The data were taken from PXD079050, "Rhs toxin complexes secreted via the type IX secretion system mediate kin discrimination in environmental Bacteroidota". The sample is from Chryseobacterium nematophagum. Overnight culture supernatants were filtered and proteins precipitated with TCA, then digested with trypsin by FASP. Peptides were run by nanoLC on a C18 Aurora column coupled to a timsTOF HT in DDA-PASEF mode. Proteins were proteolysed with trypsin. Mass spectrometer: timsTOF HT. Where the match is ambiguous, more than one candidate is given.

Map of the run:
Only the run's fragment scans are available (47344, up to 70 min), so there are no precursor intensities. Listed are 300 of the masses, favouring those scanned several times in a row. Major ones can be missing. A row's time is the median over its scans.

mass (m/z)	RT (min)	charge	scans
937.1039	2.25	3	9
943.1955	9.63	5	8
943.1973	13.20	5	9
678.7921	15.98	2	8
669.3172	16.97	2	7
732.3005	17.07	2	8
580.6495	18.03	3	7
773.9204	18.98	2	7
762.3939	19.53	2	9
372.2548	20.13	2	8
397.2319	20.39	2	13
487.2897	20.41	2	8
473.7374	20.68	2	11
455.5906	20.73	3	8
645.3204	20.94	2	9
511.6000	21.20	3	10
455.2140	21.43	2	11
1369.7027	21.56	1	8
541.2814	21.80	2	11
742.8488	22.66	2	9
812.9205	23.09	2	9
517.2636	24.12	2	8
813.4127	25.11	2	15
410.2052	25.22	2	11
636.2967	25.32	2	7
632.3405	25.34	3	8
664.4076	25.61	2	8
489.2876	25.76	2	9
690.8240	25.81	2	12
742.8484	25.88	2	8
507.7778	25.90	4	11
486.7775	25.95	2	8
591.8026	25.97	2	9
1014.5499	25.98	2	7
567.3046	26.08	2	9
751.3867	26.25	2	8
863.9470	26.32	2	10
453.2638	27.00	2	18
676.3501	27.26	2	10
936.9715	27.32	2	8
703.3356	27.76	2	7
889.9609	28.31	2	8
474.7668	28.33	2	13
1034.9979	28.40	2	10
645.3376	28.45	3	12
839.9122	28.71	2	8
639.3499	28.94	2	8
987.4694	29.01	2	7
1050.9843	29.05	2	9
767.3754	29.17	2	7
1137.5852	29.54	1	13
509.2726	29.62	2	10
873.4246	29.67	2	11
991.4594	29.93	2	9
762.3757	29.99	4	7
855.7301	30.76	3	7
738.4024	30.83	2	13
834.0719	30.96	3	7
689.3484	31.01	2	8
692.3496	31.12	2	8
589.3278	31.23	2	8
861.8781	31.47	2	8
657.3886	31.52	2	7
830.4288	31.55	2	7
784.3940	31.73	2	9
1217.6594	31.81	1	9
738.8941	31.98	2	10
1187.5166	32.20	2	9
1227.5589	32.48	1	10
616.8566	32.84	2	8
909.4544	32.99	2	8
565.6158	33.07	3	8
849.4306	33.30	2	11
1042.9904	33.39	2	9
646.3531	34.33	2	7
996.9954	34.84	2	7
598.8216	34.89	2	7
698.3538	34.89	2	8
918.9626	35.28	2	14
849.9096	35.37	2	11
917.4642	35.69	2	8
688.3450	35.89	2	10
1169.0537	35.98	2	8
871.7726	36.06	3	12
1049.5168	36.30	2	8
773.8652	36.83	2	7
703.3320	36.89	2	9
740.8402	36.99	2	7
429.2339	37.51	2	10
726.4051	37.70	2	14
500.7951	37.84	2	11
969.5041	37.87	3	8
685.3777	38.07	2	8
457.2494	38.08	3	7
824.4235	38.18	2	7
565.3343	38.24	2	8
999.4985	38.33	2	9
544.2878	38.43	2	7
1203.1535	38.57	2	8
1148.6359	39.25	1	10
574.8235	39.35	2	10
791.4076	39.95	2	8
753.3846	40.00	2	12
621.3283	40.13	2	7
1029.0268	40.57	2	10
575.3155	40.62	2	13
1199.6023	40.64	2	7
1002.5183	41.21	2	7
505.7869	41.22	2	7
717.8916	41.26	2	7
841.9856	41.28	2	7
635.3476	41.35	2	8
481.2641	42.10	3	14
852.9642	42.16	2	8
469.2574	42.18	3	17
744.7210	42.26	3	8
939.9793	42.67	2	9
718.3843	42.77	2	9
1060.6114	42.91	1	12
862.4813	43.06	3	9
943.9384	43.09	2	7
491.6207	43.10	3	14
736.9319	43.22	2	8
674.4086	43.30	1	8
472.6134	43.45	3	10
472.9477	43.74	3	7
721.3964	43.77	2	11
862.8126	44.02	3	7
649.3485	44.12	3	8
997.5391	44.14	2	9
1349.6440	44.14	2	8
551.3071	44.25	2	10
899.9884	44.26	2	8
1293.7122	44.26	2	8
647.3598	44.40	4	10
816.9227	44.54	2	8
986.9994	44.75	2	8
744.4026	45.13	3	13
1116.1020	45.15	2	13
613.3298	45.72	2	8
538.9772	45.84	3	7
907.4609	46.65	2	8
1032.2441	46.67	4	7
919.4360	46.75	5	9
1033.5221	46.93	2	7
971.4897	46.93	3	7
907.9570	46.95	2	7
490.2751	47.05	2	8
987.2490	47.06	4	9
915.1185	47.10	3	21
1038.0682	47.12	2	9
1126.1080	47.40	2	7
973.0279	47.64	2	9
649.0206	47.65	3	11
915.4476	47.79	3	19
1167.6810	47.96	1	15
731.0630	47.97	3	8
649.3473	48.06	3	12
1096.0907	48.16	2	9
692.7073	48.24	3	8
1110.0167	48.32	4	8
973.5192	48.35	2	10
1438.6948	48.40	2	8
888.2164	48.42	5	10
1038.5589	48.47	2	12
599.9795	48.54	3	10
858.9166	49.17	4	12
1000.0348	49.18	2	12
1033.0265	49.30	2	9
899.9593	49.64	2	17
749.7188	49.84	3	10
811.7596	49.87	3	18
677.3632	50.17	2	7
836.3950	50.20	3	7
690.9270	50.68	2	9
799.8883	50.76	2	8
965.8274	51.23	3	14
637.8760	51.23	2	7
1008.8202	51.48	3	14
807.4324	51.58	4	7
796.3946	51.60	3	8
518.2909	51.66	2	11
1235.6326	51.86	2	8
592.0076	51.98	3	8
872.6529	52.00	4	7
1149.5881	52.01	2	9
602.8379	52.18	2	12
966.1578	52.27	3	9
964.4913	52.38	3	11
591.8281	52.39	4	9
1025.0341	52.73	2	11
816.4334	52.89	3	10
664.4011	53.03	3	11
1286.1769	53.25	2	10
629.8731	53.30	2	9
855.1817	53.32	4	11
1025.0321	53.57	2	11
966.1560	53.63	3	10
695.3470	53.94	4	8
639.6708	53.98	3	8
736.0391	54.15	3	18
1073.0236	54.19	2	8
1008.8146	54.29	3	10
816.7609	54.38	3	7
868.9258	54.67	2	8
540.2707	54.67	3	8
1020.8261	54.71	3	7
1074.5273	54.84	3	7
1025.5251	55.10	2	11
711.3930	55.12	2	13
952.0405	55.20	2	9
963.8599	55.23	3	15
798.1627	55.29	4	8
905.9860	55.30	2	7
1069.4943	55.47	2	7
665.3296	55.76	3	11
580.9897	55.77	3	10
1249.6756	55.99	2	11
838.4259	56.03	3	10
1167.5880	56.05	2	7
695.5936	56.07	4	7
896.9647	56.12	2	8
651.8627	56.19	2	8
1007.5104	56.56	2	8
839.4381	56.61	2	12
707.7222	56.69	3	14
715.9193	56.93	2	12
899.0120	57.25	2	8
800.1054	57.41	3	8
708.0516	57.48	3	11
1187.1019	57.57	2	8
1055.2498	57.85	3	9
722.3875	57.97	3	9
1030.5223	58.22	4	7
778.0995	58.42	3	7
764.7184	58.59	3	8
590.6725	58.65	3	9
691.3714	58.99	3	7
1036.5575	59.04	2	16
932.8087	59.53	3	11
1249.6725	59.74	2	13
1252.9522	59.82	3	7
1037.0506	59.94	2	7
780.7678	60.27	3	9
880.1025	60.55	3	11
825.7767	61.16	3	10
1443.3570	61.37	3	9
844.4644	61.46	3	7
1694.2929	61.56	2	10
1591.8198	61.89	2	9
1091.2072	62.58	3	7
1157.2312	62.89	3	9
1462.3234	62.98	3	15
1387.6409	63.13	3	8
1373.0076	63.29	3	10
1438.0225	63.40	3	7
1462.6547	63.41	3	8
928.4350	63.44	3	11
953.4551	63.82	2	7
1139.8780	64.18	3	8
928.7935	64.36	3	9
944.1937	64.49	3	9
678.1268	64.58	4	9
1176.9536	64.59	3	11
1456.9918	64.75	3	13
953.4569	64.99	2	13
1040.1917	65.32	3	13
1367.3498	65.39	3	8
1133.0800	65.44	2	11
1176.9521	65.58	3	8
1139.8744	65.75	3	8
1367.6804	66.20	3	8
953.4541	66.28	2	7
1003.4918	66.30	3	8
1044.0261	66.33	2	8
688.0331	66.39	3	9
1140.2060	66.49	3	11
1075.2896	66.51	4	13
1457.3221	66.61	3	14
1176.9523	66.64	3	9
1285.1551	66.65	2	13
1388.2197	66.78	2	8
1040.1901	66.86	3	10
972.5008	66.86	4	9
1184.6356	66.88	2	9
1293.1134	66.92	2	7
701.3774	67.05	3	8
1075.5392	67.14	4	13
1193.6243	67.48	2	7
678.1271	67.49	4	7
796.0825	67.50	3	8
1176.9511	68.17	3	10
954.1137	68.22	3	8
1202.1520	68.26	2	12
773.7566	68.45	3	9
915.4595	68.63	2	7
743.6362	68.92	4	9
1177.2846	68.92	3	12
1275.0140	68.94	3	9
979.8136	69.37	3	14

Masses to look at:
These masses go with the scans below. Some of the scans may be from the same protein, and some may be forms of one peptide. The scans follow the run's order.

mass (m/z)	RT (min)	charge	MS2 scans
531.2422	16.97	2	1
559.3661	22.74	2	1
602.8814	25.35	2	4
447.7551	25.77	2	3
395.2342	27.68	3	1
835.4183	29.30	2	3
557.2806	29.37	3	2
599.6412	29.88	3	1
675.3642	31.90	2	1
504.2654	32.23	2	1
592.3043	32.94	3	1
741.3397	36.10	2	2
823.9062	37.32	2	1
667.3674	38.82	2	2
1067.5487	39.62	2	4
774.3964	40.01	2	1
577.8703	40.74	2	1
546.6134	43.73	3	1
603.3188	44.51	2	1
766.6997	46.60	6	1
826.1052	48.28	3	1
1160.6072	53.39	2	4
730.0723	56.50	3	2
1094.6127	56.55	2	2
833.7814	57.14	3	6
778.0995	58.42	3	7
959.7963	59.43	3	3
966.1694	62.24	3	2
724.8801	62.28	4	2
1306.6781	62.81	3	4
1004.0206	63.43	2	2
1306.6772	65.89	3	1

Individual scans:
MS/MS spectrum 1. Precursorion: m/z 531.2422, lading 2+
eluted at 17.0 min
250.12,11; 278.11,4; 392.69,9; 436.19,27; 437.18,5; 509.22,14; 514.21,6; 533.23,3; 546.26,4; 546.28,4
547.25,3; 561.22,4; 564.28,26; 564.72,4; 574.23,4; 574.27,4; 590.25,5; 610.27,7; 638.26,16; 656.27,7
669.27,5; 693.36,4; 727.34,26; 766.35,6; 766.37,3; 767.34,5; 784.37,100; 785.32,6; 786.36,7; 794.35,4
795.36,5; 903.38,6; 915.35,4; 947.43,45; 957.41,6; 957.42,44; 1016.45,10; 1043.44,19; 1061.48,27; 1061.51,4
Top candidate: NYGYKC[Carbamidomethyl]EK
Estimated confidence: 0.99
Close rivals: none
From: Protein glutaminase domain-containing protein (D1631_06395, A0A3M7TDC2)
Assignments: a2 (250.12), b2 (278.11), y6 2+ (392.69), y3 (436.19), internal-GYKC[Carbamidomethyl] (509.22), y4-NH3 (547.25), y4 (564.28), y5 (727.34), y6-H2O (766.35), y6-NH3 (767.34), y6 (784.37), y7 (947.43), p (1061.48)

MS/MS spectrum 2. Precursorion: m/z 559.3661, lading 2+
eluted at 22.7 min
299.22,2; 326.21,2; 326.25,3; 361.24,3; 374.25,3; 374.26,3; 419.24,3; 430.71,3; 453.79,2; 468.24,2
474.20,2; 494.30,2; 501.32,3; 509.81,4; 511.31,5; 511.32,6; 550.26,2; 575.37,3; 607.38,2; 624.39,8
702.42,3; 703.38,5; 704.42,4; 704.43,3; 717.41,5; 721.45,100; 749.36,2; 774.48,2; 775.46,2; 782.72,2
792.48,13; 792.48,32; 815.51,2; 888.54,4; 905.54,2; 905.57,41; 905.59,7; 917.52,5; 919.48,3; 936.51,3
Top candidate: VILAPLHAKR
Estimated confidence: 0.99
Close rivals: none
From: DUF3467 domain-containing protein (D1631_16835, A0A3M7L7V4)
Assignments: b3 (326.25), y3 (374.25), y9-NH3 2+ (501.32), y4 (511.31), y5-NH3 (607.38), y5 (624.39), y6-NH3 (704.42), y6 (721.45), y7-NH3 (775.46), y7 (792.48), b8 (815.51), y8-NH3 (888.54), y8 (905.57)

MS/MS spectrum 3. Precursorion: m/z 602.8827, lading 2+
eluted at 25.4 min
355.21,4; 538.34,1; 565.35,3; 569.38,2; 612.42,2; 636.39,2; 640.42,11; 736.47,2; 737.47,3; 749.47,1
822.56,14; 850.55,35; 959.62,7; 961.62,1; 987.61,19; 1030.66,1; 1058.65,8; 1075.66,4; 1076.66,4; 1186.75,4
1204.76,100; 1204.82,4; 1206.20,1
Top candidate: SRVILAPLHAK
Estimated confidence: 0.99
Close rivals: none
From: DUF3467 domain-containing protein (D1631_16835, A0A3M7L7V4)
Assignments: y3 (355.21), y5 (565.35), b5 (569.38), a6 (612.42), y6 (636.39), b6 (640.42), b7 (737.47), y7 (749.47), a8 (822.56), b8 (850.55), a9 (959.62), y9 (961.62), b9 (987.61), a10 (1030.66), b10 (1058.65), p (1204.76)

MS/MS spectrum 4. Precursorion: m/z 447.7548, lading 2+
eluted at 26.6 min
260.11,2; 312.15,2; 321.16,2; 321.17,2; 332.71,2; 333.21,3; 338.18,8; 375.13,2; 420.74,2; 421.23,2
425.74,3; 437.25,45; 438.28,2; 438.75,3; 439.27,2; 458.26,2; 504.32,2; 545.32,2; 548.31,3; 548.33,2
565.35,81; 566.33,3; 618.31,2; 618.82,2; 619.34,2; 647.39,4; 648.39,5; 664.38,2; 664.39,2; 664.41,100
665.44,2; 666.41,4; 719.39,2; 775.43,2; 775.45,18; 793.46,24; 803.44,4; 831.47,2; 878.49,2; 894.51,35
Top candidate: TEVYALAK
Estimated confidence: 0.80
Close rivals: none
From: NH(3)-dependent NAD(+) synthetase (nadE, A0A3M7L9J0), if the peptide is right
Assignments: b3-H2O (312.15), y6 2+ (332.71), p-H2O 2+ (438.75), y5-NH3 (548.31), y5 (565.35), y6-NH3 (647.39), y6 (664.39), y7-H2O (775.43), y7 (793.46)

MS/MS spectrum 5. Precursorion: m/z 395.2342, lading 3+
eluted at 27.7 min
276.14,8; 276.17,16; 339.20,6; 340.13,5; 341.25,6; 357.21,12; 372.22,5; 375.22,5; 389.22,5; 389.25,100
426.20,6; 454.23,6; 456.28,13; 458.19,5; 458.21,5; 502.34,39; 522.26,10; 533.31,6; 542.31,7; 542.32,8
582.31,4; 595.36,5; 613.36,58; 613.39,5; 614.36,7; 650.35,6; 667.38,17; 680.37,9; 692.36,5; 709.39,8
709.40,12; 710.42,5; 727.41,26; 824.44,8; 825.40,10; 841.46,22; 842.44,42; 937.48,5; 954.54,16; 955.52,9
Top candidate: no reliable match

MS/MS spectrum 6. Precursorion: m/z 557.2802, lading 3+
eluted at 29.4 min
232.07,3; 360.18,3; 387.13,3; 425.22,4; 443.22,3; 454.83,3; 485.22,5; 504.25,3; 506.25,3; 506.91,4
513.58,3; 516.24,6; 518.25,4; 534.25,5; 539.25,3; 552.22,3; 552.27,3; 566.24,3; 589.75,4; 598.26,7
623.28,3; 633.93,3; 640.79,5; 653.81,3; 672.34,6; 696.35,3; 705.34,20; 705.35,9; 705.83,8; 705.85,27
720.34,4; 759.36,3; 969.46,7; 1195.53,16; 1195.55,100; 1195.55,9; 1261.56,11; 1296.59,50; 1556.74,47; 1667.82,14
Top candidate: LFITPEC[Carbamidomethyl]KNEYQK
Estimated confidence: 0.90
Close rivals: none
From: T9SS C-terminal target domain-containing protein (D1632_11815, A0A3M7L6F8)
Assignments: internal-PEC[Carbamidomethyl] (387.13), y7 2+ (485.22), y9-NH3 2+ (589.75), y11-H2O 2+ (696.35), y11 2+ (705.34), y11 2+ isotope (705.85), y7 (969.46), y9 (1195.55), y10 (1296.59), y12 (1556.74)

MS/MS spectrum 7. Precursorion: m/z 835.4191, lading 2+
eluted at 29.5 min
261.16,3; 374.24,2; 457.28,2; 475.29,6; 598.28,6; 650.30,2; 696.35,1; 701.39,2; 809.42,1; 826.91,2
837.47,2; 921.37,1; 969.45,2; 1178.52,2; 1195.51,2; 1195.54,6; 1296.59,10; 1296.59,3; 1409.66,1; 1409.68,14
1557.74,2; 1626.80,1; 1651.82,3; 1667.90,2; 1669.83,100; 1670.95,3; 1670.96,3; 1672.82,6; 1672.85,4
The same neutral mass as scan 6, at another charge and at about the same time. Recurring here: that scan's y7, y9 and y10.
Top candidate: LFITPEC[Carbamidomethyl]KNEYQK
Estimated confidence: 0.90
Close rivals: none
From: T9SS C-terminal target domain-containing protein (D1632_11815, A0A3M7L6F8)
Assignments: b2 (261.16), b3 (374.24), b4-H2O (457.28), b4 (475.29), y9 2+ (598.28), y11-H2O 2+ (696.35), b6 (701.39), y6 (809.42), p-NH3 2+ (826.91), y7 (969.45), y9-NH3 (1178.52), y9 (1195.54), y10 (1296.59), y11 (1409.68), p (1669.83)

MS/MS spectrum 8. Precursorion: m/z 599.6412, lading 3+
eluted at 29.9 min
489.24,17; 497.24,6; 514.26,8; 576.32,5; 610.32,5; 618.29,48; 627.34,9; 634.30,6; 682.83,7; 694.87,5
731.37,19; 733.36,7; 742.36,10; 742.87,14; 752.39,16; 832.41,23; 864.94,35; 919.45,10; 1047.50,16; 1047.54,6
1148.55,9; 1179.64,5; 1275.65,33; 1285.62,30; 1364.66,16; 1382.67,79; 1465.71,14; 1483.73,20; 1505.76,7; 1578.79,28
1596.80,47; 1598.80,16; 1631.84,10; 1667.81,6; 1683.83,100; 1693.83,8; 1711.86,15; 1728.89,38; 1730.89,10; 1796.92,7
Top candidate: ISLTPHTGASTLEAQDR
Estimated confidence: 0.99
Close rivals: none
From: 3-phosphoglycerate dehydrogenase (D1632_09050, A0A3M7LE32)
Assignments: y4 (489.24), y5 (618.29), y12-H2O 2+ (634.30), y13-H2O 2+ (682.83), y6 (731.37), y14-H2O 2+ (733.36), y14 2+ (742.36), y7 (832.41), y8 (919.45), y10 (1047.50), y11 (1148.55), b12 (1179.64), y12 (1285.62), y13-H2O (1364.66), y13 (1382.67), y14-H2O (1465.71), y14 (1483.73), y15-H2O (1578.79), y15 (1596.80), y16 (1683.83), p (1796.92)

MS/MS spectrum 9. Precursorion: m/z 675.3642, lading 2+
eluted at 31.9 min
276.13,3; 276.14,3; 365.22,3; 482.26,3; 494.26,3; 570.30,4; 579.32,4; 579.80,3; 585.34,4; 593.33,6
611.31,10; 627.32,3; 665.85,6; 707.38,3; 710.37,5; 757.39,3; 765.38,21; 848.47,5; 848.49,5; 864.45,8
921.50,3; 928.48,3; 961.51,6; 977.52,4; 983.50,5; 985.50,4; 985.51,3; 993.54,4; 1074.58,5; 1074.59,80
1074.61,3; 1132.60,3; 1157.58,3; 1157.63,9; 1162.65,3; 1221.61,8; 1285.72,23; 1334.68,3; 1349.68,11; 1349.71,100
Top candidate: KM[Oxidation]PLVGDVEFAK
Estimated confidence: 0.99
Close rivals: none
From: 3-phosphoglycerate dehydrogenase (D1632_09050, A0A3M7LE32)
Assignments: b2 (276.14), y3 (365.22), internal-PLVGD (482.26), y4 (494.26), y11-CH4SO 2+ (579.32), b5 (585.34), y5 (593.33), y11 2+ (611.31), b7 (757.39), y7 (765.38), y8 (864.45), b9-CH4SO (921.50), y9 (977.52), b9 (985.50), y10 (1074.59), y11-CH4SO (1157.63), y11 (1221.61), p (1349.71)

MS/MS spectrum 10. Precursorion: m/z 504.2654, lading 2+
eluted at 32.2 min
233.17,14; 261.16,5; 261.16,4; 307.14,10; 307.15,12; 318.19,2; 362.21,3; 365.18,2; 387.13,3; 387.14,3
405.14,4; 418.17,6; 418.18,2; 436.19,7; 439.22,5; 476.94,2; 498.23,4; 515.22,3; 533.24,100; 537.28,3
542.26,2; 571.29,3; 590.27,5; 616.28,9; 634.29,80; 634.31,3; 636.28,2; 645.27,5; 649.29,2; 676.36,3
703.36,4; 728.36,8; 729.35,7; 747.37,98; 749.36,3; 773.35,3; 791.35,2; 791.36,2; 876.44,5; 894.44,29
Relative to scan 6, this peptide measures about 662.30 Da lighter. Moved by the same mass: scan 6's y9 to 533.24 (y4 here), y10 to 634.29 (y5 here), y12 to 894.44 (y7 here).
Top candidate: LFITPEC[Carbamidomethyl]K
Estimated confidence: 0.99
Close rivals: none
From: T9SS C-terminal target domain-containing protein (D1632_11815, A0A3M7L6F8)
Assignments: a2 (233.17), b2 (261.16), y2 (307.15), internal-FIT (362.21), y6-H2O 2+ (365.18), internal-PEC[Carbamidomethyl] (387.14), y3-H2O (418.18), y3 (436.19), y7-NH3 2+ (439.22), y4-H2O (515.22), y4 (533.24), y5-H2O (616.28), y5 (634.29), y6-H2O (729.35), y6 (747.37), y7-H2O (876.44), y7 (894.44)

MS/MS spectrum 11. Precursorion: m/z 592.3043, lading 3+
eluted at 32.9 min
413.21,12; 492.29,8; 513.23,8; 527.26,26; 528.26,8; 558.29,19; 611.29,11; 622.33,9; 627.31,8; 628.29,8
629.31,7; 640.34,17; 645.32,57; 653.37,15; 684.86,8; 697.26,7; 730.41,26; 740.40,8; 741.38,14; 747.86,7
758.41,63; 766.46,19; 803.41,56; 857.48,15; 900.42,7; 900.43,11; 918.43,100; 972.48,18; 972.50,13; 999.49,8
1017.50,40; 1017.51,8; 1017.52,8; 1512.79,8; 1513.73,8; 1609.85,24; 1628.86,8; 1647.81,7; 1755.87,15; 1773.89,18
Top candidate: KVSQDSLVDYINEHK
Estimated confidence: 0.99
Close rivals: none
From: 3-phosphoglycerate dehydrogenase (D1632_09050, A0A3M7LE32)
Assignments: y3 (413.21), y4 (527.26), b5 (558.29), y5-H2O (622.33), b6-H2O (627.31), b6-NH3 (628.29), y5 (640.34), b6 (645.32), a7 (730.41), b7-H2O (740.40), b7-NH3 (741.38), b7 (758.41), y6 (803.41), b8 (857.48), y7-H2O (900.42), y7 (918.43), b9 (972.50), y8-H2O (999.49), y8 (1017.50)

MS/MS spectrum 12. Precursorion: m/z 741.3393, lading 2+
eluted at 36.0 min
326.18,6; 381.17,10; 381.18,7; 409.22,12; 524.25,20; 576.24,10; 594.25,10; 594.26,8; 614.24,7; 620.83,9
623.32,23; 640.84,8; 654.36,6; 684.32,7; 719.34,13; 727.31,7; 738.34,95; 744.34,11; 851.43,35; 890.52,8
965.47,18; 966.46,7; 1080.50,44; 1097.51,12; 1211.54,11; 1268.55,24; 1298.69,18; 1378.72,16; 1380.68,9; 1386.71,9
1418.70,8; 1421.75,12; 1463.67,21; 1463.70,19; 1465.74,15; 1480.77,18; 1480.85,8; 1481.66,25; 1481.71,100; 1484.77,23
Top candidate: GGVGMDNIDVDYAR
Estimated confidence: 0.99
Close rivals: none
From: 3-phosphoglycerate dehydrogenase (D1632_09050, A0A3M7LE32)
Assignments: y3 (409.22), y4 (524.25), y5 (623.32), y12 2+ (684.32), b8-NH3 (727.31), y6 (738.34), b8 (744.34), y7 (851.43), y8 (965.47), y9 (1080.50), y10 (1211.54), y11 (1268.55), p (1481.66)

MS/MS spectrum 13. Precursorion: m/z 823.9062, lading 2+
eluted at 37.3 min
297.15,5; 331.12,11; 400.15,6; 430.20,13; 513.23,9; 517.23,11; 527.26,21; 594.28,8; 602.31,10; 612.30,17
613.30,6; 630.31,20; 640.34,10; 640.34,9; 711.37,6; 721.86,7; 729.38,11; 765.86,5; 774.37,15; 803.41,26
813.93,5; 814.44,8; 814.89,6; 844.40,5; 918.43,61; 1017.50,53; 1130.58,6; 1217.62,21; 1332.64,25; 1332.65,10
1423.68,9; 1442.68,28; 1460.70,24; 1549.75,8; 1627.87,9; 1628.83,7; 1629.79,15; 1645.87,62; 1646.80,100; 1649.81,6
Relative to scan 11, the neutral mass is about 128.09 Da lighter. Shared peaks include scan 11's y4, y5, y6, y7 and y8. Moved by the same mass: that scan's b5 to 430.20 (b4 here), b6 to 517.23 (b5 here), b7 to 630.31 (b6 here), b8 to 729.38 (b7 here), b9 to 844.40 (b8 here).
Top candidate: VSQDSLVDYINEHK
Estimated confidence: 0.99
Close rivals: none
From: 3-phosphoglycerate dehydrogenase (D1632_09050, A0A3M7LE32)
Assignments: b3-H2O (297.15), internal-SQD (331.12), b4 (430.20), b5 (517.23), y4 (527.26), a6 (602.31), b6-H2O (612.30), b6 (630.31), y5 (640.34), b7-H2O (711.37), b7 (729.38), y13-NH3 2+ (765.86), y13 2+ (774.37), y6 (803.41), p-H2O 2+ (814.89), b8 (844.40), y7 (918.43), y8 (1017.50), y9 (1130.58), y10 (1217.62), y11 (1332.64), y12-H2O (1442.68), y12 (1460.70), p (1646.80)

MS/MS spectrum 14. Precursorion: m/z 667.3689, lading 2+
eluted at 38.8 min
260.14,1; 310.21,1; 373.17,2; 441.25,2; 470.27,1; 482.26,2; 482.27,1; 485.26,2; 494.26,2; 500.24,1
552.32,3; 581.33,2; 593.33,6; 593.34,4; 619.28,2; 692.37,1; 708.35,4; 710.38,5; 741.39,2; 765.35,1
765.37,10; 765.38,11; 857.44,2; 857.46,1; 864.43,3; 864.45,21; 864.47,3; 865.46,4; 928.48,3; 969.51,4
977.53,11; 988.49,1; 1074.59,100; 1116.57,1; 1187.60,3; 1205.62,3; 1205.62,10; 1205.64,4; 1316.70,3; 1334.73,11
Against scan 9, the neutral mass is about 15.99 Da lighter. Shared peaks include that scan's y4, y5, y7, y8, y9 and y10. Moved by the same mass: scan 9's b2 to 260.14, b7 to 741.39, b9 to 969.51, y11 to 1205.62.
Top candidate: KMPLVGDVEFAK
Estimated confidence: 0.99
Close rivals: none
From: 3-phosphoglycerate dehydrogenase (D1632_09050, A0A3M7LE32)
Assignments: b2 (260.14), internal-MPLV (441.25), b4 (470.27), internal-PLVGD (482.26), b9 2+ (485.26), y4 (494.26), b5-NH3 (552.32), internal-PLVGDV (581.33), y5 (593.33), y6 (708.35), b7 (741.39), y7 (765.38), y8 (864.45), b9 (969.51), y9 (977.53), y10 (1074.59), b10 (1116.57), b11 (1187.60), y11 (1205.62)

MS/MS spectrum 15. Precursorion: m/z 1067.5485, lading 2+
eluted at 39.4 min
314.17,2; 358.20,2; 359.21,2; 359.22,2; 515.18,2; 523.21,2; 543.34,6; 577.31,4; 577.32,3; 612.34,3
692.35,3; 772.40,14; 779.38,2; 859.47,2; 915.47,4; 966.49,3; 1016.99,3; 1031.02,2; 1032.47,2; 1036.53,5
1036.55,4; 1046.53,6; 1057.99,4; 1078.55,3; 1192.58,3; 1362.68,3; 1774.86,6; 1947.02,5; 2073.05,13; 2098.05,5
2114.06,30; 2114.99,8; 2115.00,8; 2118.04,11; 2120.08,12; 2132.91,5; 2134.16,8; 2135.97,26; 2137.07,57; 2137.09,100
Top candidate: MKVLANDGLDQSGIDSLTEK
Estimated confidence: 0.90
Close rivals: none
From: 3-phosphoglycerate dehydrogenase (D1632_09050, A0A3M7LE32)
Assignments: b3 (359.21), b5 (543.34), y5 (577.32), y6 (692.35), b7 (772.40), b15 2+ (779.38), y11 (1192.58), y13 (1362.68)

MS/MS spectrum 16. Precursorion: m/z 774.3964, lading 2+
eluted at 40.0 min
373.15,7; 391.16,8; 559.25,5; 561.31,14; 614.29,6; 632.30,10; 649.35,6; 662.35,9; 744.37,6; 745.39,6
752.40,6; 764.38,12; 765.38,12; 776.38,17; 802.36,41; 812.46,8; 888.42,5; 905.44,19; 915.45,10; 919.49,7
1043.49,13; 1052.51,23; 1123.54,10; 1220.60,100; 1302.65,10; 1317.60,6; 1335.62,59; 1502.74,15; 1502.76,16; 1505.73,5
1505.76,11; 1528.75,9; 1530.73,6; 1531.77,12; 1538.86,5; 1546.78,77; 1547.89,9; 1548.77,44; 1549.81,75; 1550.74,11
Top candidate: VIDPAFQDTPMSVK
Estimated confidence: 0.99
Close rivals: none
From: Protein glutaminase domain-containing protein (D1631_06395, A0A3M7TDC2)
Assignments: internal-PAFQD (559.25), y5 (561.31), y6 (662.35), p-H2O 2+ (765.38), y8-NH3 (888.42), y8 (905.44), y9 (1052.51), y10 (1123.54), y11 (1220.60), y12-H2O (1317.60), y12 (1335.62)
Looks chimeric with: EFNIQIPDDQAEK (2+), giving b3 (391.16), b5 (632.30), y7 (802.36), y8 (915.45), y9 (1043.49)

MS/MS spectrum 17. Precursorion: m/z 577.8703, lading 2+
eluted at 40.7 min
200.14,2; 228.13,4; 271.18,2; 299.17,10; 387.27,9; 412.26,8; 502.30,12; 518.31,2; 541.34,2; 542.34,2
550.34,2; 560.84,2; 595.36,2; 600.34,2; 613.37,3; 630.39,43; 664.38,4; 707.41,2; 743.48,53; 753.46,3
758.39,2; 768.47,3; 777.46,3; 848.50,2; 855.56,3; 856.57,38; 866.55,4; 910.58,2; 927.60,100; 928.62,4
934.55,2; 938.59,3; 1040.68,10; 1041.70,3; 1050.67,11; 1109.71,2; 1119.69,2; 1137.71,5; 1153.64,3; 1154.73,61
Top candidate: NIALIKDVLR
Estimated confidence: 0.99
Close rivals: none
From: Ferric uptake regulation protein (D1631_06555, A0A3M7LB82)
Assignments: a2 (200.14), b2 (228.13), a3 (271.18), b3 (299.17), y3 (387.27), b4 (412.26), y4 (502.30), y5-NH3 (613.37), y5 (630.39), y6 (743.48), b7 (768.47), y7 (856.57), y8-NH3 (910.58), y8 (927.60), y9 (1040.68), p (1154.73)

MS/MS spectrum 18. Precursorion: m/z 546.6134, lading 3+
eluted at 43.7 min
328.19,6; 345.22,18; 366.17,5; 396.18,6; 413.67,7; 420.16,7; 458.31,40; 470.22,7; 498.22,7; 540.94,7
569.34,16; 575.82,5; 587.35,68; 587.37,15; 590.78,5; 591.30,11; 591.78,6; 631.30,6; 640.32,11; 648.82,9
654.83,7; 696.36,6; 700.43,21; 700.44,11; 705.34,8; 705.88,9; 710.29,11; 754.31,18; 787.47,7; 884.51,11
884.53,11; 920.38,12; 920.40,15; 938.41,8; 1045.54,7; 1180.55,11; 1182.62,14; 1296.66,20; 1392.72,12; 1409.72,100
Top candidate: DIIDHC[Carbamidomethyl]PSLEIIGR
Estimated confidence: 0.99
Close rivals: none
From: 3-phosphoglycerate dehydrogenase (D1632_09050, A0A3M7LE32)
Assignments: y3-NH3 (328.19), y3 (345.22), y4 (458.31), p-NH3 3+ (540.94), y5-H2O (569.34), y5 (587.35), b10 2+ (590.78), y10 2+ (591.30), y11-NH3 2+ (640.32), y11 2+ (648.82), y12-H2O 2+ (696.36), y6 (700.43), b6 (754.31), y7 (787.47), y8 (884.51), b8-H2O (920.38), b8 (938.41), b10 (1180.55), y11 (1296.66), y12 (1409.72)

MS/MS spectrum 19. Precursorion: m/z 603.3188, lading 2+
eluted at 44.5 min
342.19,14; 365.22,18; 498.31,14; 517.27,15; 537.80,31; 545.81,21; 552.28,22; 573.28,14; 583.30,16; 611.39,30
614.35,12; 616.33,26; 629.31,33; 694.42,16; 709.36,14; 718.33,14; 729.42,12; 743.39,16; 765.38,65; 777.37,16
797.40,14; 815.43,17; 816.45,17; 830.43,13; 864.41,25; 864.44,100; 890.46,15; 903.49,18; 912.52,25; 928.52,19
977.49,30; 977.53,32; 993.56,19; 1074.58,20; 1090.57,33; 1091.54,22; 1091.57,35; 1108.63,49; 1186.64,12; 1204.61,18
Against scan 14, the neutral mass is about 128.10 Da lighter. Recurring here: that scan's y7, y8, y9 and y10.
Top candidate: MPLVGDVEFAK
Estimated confidence: 0.99
Close rivals: none
From: 3-phosphoglycerate dehydrogenase (D1632_09050, A0A3M7LE32)
Assignments: b3 (342.19), y3 (365.22), y10 2+ (537.80), y7 (765.38), y8 (864.44), y9 (977.53), y10 (1074.58)

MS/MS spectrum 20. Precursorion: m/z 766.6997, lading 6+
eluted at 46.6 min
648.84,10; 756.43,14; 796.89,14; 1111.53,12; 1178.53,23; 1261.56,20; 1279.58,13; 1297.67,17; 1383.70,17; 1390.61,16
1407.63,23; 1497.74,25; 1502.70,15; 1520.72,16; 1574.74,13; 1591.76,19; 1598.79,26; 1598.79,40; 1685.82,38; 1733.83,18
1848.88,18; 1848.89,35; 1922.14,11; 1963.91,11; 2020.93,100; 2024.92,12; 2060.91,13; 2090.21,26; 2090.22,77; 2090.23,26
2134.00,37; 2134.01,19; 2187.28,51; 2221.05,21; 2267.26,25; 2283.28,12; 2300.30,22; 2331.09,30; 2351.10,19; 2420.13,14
Top candidate: unidentified

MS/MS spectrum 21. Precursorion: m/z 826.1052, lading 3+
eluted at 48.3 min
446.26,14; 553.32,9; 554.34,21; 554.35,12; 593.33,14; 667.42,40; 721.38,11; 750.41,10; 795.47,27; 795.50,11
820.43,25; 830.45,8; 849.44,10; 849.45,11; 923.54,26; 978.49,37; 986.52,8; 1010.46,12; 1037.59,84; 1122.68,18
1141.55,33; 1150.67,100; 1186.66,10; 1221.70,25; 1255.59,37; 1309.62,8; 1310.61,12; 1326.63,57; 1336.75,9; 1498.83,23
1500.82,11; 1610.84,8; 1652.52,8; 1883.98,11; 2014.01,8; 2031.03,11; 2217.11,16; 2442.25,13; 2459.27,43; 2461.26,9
Top candidate: RVLNALQQNIANYEQQFGEIK
Estimated confidence: 0.99
Close rivals: none
From: DUF3467 domain-containing protein (D1631_16835, A0A3M7L7V4)
Assignments: y4 (446.26), b5 (554.34), y5 (593.33), b6 (667.42), y6 (721.38), b7 (795.47), p-NH3 3+ (820.43), y7 (849.44), b8 (923.54), y8 (978.49), b9 (1037.59), a10 (1122.68), y9 (1141.55), b10 (1150.67), b11 (1221.70), y10 (1255.59), y11-NH3 (1309.62), y11-NH3 isotope (1310.61), y11 (1326.63), b13 (1498.83), b14-NH3 (1610.84), b16 (1883.98), b17-NH3 (2014.01), b17 (2031.03), b19 (2217.11)

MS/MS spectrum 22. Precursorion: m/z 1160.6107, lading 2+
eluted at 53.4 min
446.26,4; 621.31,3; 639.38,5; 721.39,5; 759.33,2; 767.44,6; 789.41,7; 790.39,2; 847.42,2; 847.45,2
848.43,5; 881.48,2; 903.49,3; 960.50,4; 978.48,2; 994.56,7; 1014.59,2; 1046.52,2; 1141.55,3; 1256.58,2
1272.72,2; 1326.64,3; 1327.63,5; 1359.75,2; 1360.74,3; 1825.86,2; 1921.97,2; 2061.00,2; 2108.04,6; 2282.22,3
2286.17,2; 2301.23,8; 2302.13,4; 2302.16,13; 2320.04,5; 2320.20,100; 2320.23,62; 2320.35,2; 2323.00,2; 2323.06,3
Against scan 21, the neutral mass is about 156.09 Da lighter. The peaks in common include scan 21's y4, y6, y8, y9 and y11. Moved by the same mass: that scan's b7 to 639.38 (b6 here), b8 to 767.44 (b7 here), b9 to 881.48 (b8 here), b10 to 994.56 (b9 here), b19 to 2061.00 (b18 here).
Top candidate: VLNALQQNIANYEQQFGEIK
Estimated confidence: 0.90
Close rivals: none
From: DUF3467 domain-containing protein (D1631_16835, A0A3M7L7V4)
Assignments: y4 (446.26), b6 (639.38), y6 (721.39), b7 (767.44), b8 (881.48), y8 (978.48), b9 (994.56), y9 (1141.55), y11 (1326.64), b18 (2061.00), y18 (2108.04), p (2320.20)

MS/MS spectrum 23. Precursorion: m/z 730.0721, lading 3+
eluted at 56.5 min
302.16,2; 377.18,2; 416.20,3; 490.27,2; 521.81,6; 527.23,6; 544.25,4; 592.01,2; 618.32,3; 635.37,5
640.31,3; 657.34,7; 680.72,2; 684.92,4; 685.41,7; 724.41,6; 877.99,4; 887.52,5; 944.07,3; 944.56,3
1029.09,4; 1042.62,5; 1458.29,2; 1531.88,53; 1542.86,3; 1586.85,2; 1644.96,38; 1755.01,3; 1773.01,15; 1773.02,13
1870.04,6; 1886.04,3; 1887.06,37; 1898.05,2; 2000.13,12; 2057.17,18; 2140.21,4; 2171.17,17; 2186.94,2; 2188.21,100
Top candidate: MGINQIYVNLPVKDILETK
Estimated confidence: 0.99
Close rivals: none
From: Glyoxalase/bleomycin resistance/extradiol dioxygenase family protein (D1631_12465, A0A3M7TJ50)
Assignments: b3 (302.16), internal-YVN (377.18), b4 (416.20), y9 2+ (521.81), b5-NH3 (527.23), b5 (544.25), y11 2+ (635.37), b6-NH3 (640.31), b6 (657.34), y12 2+ (684.92), p-NH3 3+ (724.41), y18 2+ (1029.09), y9 (1042.62), y13 (1531.88), y14 (1644.96), y15-H2O (1755.01), y15 (1773.01), y16-NH3 (1870.04), y16 (1887.06), y17 (2000.13), y18 (2057.17), p (2188.21)

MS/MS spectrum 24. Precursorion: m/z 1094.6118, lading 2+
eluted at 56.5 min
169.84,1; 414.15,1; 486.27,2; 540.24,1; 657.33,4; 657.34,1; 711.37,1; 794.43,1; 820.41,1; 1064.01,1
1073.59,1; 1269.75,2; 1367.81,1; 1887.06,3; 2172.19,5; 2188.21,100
Top candidate: MGINQIYVNLPVKDILETK
Estimated confidence: 0.60
Close rivals: none
From: Glyoxalase/bleomycin resistance/extradiol dioxygenase family protein (D1631_12465, A0A3M7TJ50), if the peptide is right
Assignments: b6 (657.33), b7 (820.41), y11 (1269.75), y16 (1887.06), p (2188.21)

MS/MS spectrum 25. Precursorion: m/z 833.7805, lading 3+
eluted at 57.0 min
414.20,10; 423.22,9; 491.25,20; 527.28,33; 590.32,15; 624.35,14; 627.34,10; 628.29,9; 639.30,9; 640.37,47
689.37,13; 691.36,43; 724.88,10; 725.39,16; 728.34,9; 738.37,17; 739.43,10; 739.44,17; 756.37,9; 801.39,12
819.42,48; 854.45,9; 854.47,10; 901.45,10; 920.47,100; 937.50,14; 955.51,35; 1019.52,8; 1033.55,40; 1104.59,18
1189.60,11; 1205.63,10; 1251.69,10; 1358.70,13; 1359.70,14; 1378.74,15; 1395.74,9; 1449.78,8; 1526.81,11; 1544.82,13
Top candidate: unassigned

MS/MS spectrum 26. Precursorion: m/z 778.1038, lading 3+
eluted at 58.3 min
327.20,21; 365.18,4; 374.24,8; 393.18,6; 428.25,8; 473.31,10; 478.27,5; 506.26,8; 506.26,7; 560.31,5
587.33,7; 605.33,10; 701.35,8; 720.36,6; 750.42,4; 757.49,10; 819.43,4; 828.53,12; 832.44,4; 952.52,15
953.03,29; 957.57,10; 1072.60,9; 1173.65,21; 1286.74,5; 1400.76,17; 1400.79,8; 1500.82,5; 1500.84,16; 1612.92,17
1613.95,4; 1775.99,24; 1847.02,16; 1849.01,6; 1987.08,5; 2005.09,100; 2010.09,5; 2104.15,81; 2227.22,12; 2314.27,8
Top candidate: not identified
Seems to contain ions of: NLVTGAYLVNITDEAGKVVLNK (3+), giving b3 (327.20), y3 (374.24), b4 (428.25), y4 (473.31), y7 (757.49), y8 (828.53), y9 (957.57), y10 (1072.60), y11 (1173.65), y12 (1286.74), y16 (1775.99), y17 (1847.02), y19 (2005.09), y20 (2104.15)

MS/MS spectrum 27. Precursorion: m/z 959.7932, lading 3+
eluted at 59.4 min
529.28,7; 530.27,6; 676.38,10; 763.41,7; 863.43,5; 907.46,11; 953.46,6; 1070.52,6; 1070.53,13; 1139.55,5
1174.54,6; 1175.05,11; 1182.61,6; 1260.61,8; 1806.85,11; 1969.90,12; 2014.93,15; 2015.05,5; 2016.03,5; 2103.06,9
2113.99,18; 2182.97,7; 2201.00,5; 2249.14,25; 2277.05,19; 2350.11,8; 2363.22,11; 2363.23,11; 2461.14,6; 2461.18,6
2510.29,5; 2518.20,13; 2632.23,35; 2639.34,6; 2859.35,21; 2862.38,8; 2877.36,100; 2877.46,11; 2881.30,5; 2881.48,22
Top candidate: unknown
Seems to contain ions of: MLNGLAYVSYHTNDNLYGSSPYGALR (3+), giving b5 (529.28), y6 (676.38), y7 (763.41), y9 (907.46), y10 (1070.53), b16 (1806.85), b17 (1969.90), y18 (2014.93), y19 (2113.99), b20 (2201.00), y20 (2277.05), y22 (2461.18), y23 (2518.20), y24 (2632.23)

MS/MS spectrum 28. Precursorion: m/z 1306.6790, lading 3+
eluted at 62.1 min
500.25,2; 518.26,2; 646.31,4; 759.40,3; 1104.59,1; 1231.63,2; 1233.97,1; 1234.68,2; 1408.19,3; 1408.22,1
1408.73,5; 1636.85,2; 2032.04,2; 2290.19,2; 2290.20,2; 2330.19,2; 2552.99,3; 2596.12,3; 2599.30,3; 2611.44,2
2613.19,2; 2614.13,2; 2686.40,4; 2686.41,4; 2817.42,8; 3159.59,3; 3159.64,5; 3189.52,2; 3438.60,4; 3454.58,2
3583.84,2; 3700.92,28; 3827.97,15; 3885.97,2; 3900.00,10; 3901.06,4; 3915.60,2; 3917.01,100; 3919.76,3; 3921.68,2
Top candidate: RVLNALQQNIANYEQQFGEIKEVEPFVLGASNVQA at M+1
Estimated confidence: 0.25
Close rivals: RVLNALQ[Deamidated]QNIANYEQQFGEIKEVEPFVLGASNVQA 0.05; RVLNALQQ[Deamidated]NIANYEQQFGEIKEVEPFVLGASNVQA 0.05; RVLNALQQN[Deamidated]IANYEQQFGEIKEVEPFVLGASNVQA 0.05
From: DUF3467 domain-containing protein (D1631_16835, A0A3M7L7V4), if the peptide is right
Assignments for the first candidate: y5-H2O (500.25), y5 (518.26), y7 (646.31), y8 (759.40), y12 (1231.63), b24 2+ (1408.22), b24 2+ isotope (1408.73), y21 (2290.19), b20 (2330.19), b23 (2686.40), b32-NH3 (3583.84), b34 (3827.97), p (3917.01)

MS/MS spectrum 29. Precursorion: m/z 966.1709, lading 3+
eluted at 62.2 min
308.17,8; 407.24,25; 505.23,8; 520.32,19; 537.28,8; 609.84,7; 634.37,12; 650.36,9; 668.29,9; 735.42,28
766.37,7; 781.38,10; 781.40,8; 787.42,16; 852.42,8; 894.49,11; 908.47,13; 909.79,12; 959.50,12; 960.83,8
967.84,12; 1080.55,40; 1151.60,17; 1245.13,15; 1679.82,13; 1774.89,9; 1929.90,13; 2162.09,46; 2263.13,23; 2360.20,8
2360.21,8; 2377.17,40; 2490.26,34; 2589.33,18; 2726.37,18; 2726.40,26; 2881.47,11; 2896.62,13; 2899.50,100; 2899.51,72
Top candidate: GIHVINTPSASSESVAELVFAHLFSGAR
Estimated confidence: 0.90
Close rivals: none
From: 3-phosphoglycerate dehydrogenase (D1632_09050, A0A3M7LE32)
Assignments: b3 (308.17), b4 (407.24), b5 (520.32), y5 (537.28), b6 (634.37), y6 (650.36), b7 (735.42), y7 (787.42), b24-H2O 2+ (1245.13), b17 (1679.82), b18-H2O (1774.89), y21 (2162.09), y22 (2263.13), b23 (2360.21), y23 (2377.17), y24 (2490.26), y25 (2589.33), y26 (2726.40)

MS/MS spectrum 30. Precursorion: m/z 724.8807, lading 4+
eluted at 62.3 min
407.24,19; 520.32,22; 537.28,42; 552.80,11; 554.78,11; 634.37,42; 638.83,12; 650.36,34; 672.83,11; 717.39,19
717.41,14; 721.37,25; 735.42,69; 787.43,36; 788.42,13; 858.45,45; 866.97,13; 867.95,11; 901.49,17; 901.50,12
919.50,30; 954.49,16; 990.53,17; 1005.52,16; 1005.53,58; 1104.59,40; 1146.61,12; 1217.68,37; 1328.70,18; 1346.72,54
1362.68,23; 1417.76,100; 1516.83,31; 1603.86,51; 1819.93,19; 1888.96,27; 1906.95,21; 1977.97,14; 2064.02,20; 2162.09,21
The same neutral mass as scan 29, at another charge and at about the same time. Recurring here: that scan's b4, b5, b6, b7, y5, y6, y7 and y21.
Top candidate: GIHVINTPSASSESVAELVFAHLFSGAR
Estimated confidence: 0.99
Close rivals: none
From: 3-phosphoglycerate dehydrogenase (D1632_09050, A0A3M7LE32)
Assignments: b4 (407.24), b5 (520.32), y5 (537.28), y10 2+ (552.80), b6 (634.37), y6 (650.36), b7-H2O (717.41), y21 3+ (721.37), b7 (735.42), y7 (787.43), y8 (858.45), y16 2+ (866.97), b9-H2O (901.49), b9 (919.50), b10 (990.53), y9 (1005.52), y10 (1104.59), y11 (1217.68), y12-H2O (1328.70), y12 (1346.72), b14-H2O (1362.68), y13 (1417.76), y14 (1516.83), y15 (1603.86), y17 (1819.93), y18-H2O (1888.96), y18 (1906.95), y21 (2162.09)

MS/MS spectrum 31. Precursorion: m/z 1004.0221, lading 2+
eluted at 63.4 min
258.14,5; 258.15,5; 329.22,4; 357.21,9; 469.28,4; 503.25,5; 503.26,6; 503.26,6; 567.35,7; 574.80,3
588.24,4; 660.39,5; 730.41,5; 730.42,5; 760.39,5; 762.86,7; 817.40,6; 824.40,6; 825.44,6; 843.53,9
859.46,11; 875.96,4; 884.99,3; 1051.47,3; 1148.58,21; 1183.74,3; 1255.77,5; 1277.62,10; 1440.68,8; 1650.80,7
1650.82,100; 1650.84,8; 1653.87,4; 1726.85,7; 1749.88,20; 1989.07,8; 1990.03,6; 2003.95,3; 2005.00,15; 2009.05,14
Top candidate: SGIVPIYEPNLEEMFLR
Estimated confidence: 0.90
Close rivals: none
From: UDP-glucose 6-dehydrogenase (D1632_03575, A0A3M7LG54)
Assignments: b3 (258.14), b4 (357.21), internal-PIYE (503.25), b6 (567.35), y9 2+ (574.80), b7 (730.41), y13-NH3 2+ (817.40), y6 (824.40), b8 (859.46), y9 (1148.58), y10 (1277.62), y11 (1440.68), y13 (1650.82), y14 (1749.88)

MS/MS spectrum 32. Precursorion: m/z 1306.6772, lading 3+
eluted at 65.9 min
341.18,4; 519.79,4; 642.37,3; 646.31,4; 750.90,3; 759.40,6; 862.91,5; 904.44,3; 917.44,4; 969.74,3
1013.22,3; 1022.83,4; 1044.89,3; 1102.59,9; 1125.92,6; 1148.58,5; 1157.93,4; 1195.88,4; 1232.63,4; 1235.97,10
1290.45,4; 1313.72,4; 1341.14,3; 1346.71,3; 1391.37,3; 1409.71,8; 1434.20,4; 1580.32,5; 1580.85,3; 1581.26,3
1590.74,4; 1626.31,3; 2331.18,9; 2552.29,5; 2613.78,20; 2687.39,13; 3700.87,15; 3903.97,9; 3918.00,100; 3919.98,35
Top candidate: RVLNALQ[Deamidated]QNIANYEQQFGEIKEVEPFVLGASNVQA
Estimated confidence: 0.15
Close rivals: RVLNALQQ[Deamidated]NIANYEQQFGEIKEVEPFVLGASNVQA 0.15; RVLNALQQN[Deamidated]IANYEQQFGEIKEVEPFVLGASNVQA 0.15; RVLN[Deamidated]ALQQNIANYEQQFGEIKEVEPFVLGASNVQA 0.05
Localization is not certain.
From: DUF3467 domain-containing protein (D1631_16835, A0A3M7L7V4), if the peptide is right
Assignments for the first candidate: b9 2+ (519.79), y7 (646.31), y8 (759.40), y11 (1102.59), b27 2+ (1580.32), y29 2+ (1626.31), b20 (2331.18), b23 (2687.39), b33 (3700.87), p (3918.00)

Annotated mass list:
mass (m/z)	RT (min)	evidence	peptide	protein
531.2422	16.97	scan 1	NYGYKC[Carbamidomethyl]EK	Protein glutaminase domain-containing protein (A0A3M7TDC2)
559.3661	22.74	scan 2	VILAPLHAKR	DUF3467 domain-containing protein (A0A3M7L7V4)
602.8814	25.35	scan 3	SRVILAPLHAK	DUF3467 domain-containing protein (A0A3M7L7V4)
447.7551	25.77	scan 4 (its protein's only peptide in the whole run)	TEVYALAK (uncertain)	nadE, if the peptide is right (rests on one peptide)
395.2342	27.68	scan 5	not assigned	-
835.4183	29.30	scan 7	LFITPEC[Carbamidomethyl]KNEYQK	T9SS C-terminal target domain-containing protein (A0A3M7L6F8)
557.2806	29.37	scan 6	LFITPEC[Carbamidomethyl]KNEYQK	T9SS C-terminal target domain-containing protein (A0A3M7L6F8)
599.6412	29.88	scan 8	ISLTPHTGASTLEAQDR	3-phosphoglycerate dehydrogenase (A0A3M7LE32)
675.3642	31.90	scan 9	KM[Oxidation]PLVGDVEFAK	3-phosphoglycerate dehydrogenase (A0A3M7LE32)
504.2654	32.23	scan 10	LFITPEC[Carbamidomethyl]K	T9SS C-terminal target domain-containing protein (A0A3M7L6F8)
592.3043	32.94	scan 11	KVSQDSLVDYINEHK	3-phosphoglycerate dehydrogenase (A0A3M7LE32)
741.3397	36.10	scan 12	GGVGMDNIDVDYAR	3-phosphoglycerate dehydrogenase (A0A3M7LE32)
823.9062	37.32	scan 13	VSQDSLVDYINEHK	3-phosphoglycerate dehydrogenase (A0A3M7LE32)
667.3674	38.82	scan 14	KMPLVGDVEFAK	3-phosphoglycerate dehydrogenase (A0A3M7LE32)
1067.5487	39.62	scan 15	MKVLANDGLDQSGIDSLTEK	3-phosphoglycerate dehydrogenase (A0A3M7LE32)
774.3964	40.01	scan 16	VIDPAFQDTPMSVK	Protein glutaminase domain-containing protein (A0A3M7TDC2)
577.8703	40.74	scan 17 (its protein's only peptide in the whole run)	NIALIKDVLR	Ferric uptake regulation protein (A0A3M7LB82) (rests on one peptide)
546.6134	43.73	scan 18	DIIDHC[Carbamidomethyl]PSLEIIGR	3-phosphoglycerate dehydrogenase (A0A3M7LE32)
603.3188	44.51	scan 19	MPLVGDVEFAK	3-phosphoglycerate dehydrogenase (A0A3M7LE32)
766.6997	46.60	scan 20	not assigned	-
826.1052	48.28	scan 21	RVLNALQQNIANYEQQFGEIK	DUF3467 domain-containing protein (A0A3M7L7V4)
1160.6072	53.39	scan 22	VLNALQQNIANYEQQFGEIK	DUF3467 domain-containing protein (A0A3M7L7V4)
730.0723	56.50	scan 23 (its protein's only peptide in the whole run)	MGINQIYVNLPVKDILETK	Glyoxalase/bleomycin resistance/extradiol dioxygenase family protein (A0A3M7TJ50) (rests on one peptide)
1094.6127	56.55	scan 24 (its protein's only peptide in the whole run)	MGINQIYVNLPVKDILETK (uncertain)	Glyoxalase/bleomycin resistance/extradiol dioxygenase family protein (A0A3M7TJ50), if the peptide is right (rests on one peptide)
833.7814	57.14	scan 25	not assigned	-
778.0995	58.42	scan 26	not assigned	-
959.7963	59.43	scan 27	not assigned	-
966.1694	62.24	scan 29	GIHVINTPSASSESVAELVFAHLFSGAR	3-phosphoglycerate dehydrogenase (A0A3M7LE32)
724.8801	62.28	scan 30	GIHVINTPSASSESVAELVFAHLFSGAR	3-phosphoglycerate dehydrogenase (A0A3M7LE32)
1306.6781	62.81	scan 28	RVLNALQQNIANYEQQFGEIKEVEPFVLGASNVQA at M+1 (only a guess)	DUF3467 domain-containing protein (A0A3M7L7V4), if the peptide is right
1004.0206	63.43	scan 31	SGIVPIYEPNLEEMFLR	UDP-glucose 6-dehydrogenase (A0A3M7LG54)
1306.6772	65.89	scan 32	RVLNALQ[Deamidated]QNIANYEQQFGEIKEVEPFVLGASNVQA (only a guess)	DUF3467 domain-containing protein (A0A3M7L7V4), if the peptide is right

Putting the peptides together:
- Scans 1 and 16: 2 peptides of Protein glutaminase domain-containing protein (D1631_06395, A0A3M7TDC2). These scans cover residues 197-204 and 239-252 of its 318 residues.
- Scans 2, 3, 21 and 22: 4 peptides of DUF3467 domain-containing protein (D1631_16835, A0A3M7L7V4). These scans cover residues 56-87 of its 101 residues. Scans 28 and 32 may belong here too.
- Scans 6, 7 and 10: 2 peptides of T9SS C-terminal target domain-containing protein (D1632_11815, A0A3M7L6F8). These scans cover residues 508-520 of its 624 residues.
- Scans 8, 9, 11, 12, 13, 14, 15, 18, 19, 29 and 30: 9 peptides of 3-phosphoglycerate dehydrogenase (D1632_09050, A0A3M7LE32). These scans cover residues 1-20, 28-42, 57-84, 87-114, 122-133 and 287-303 of its 319 residues.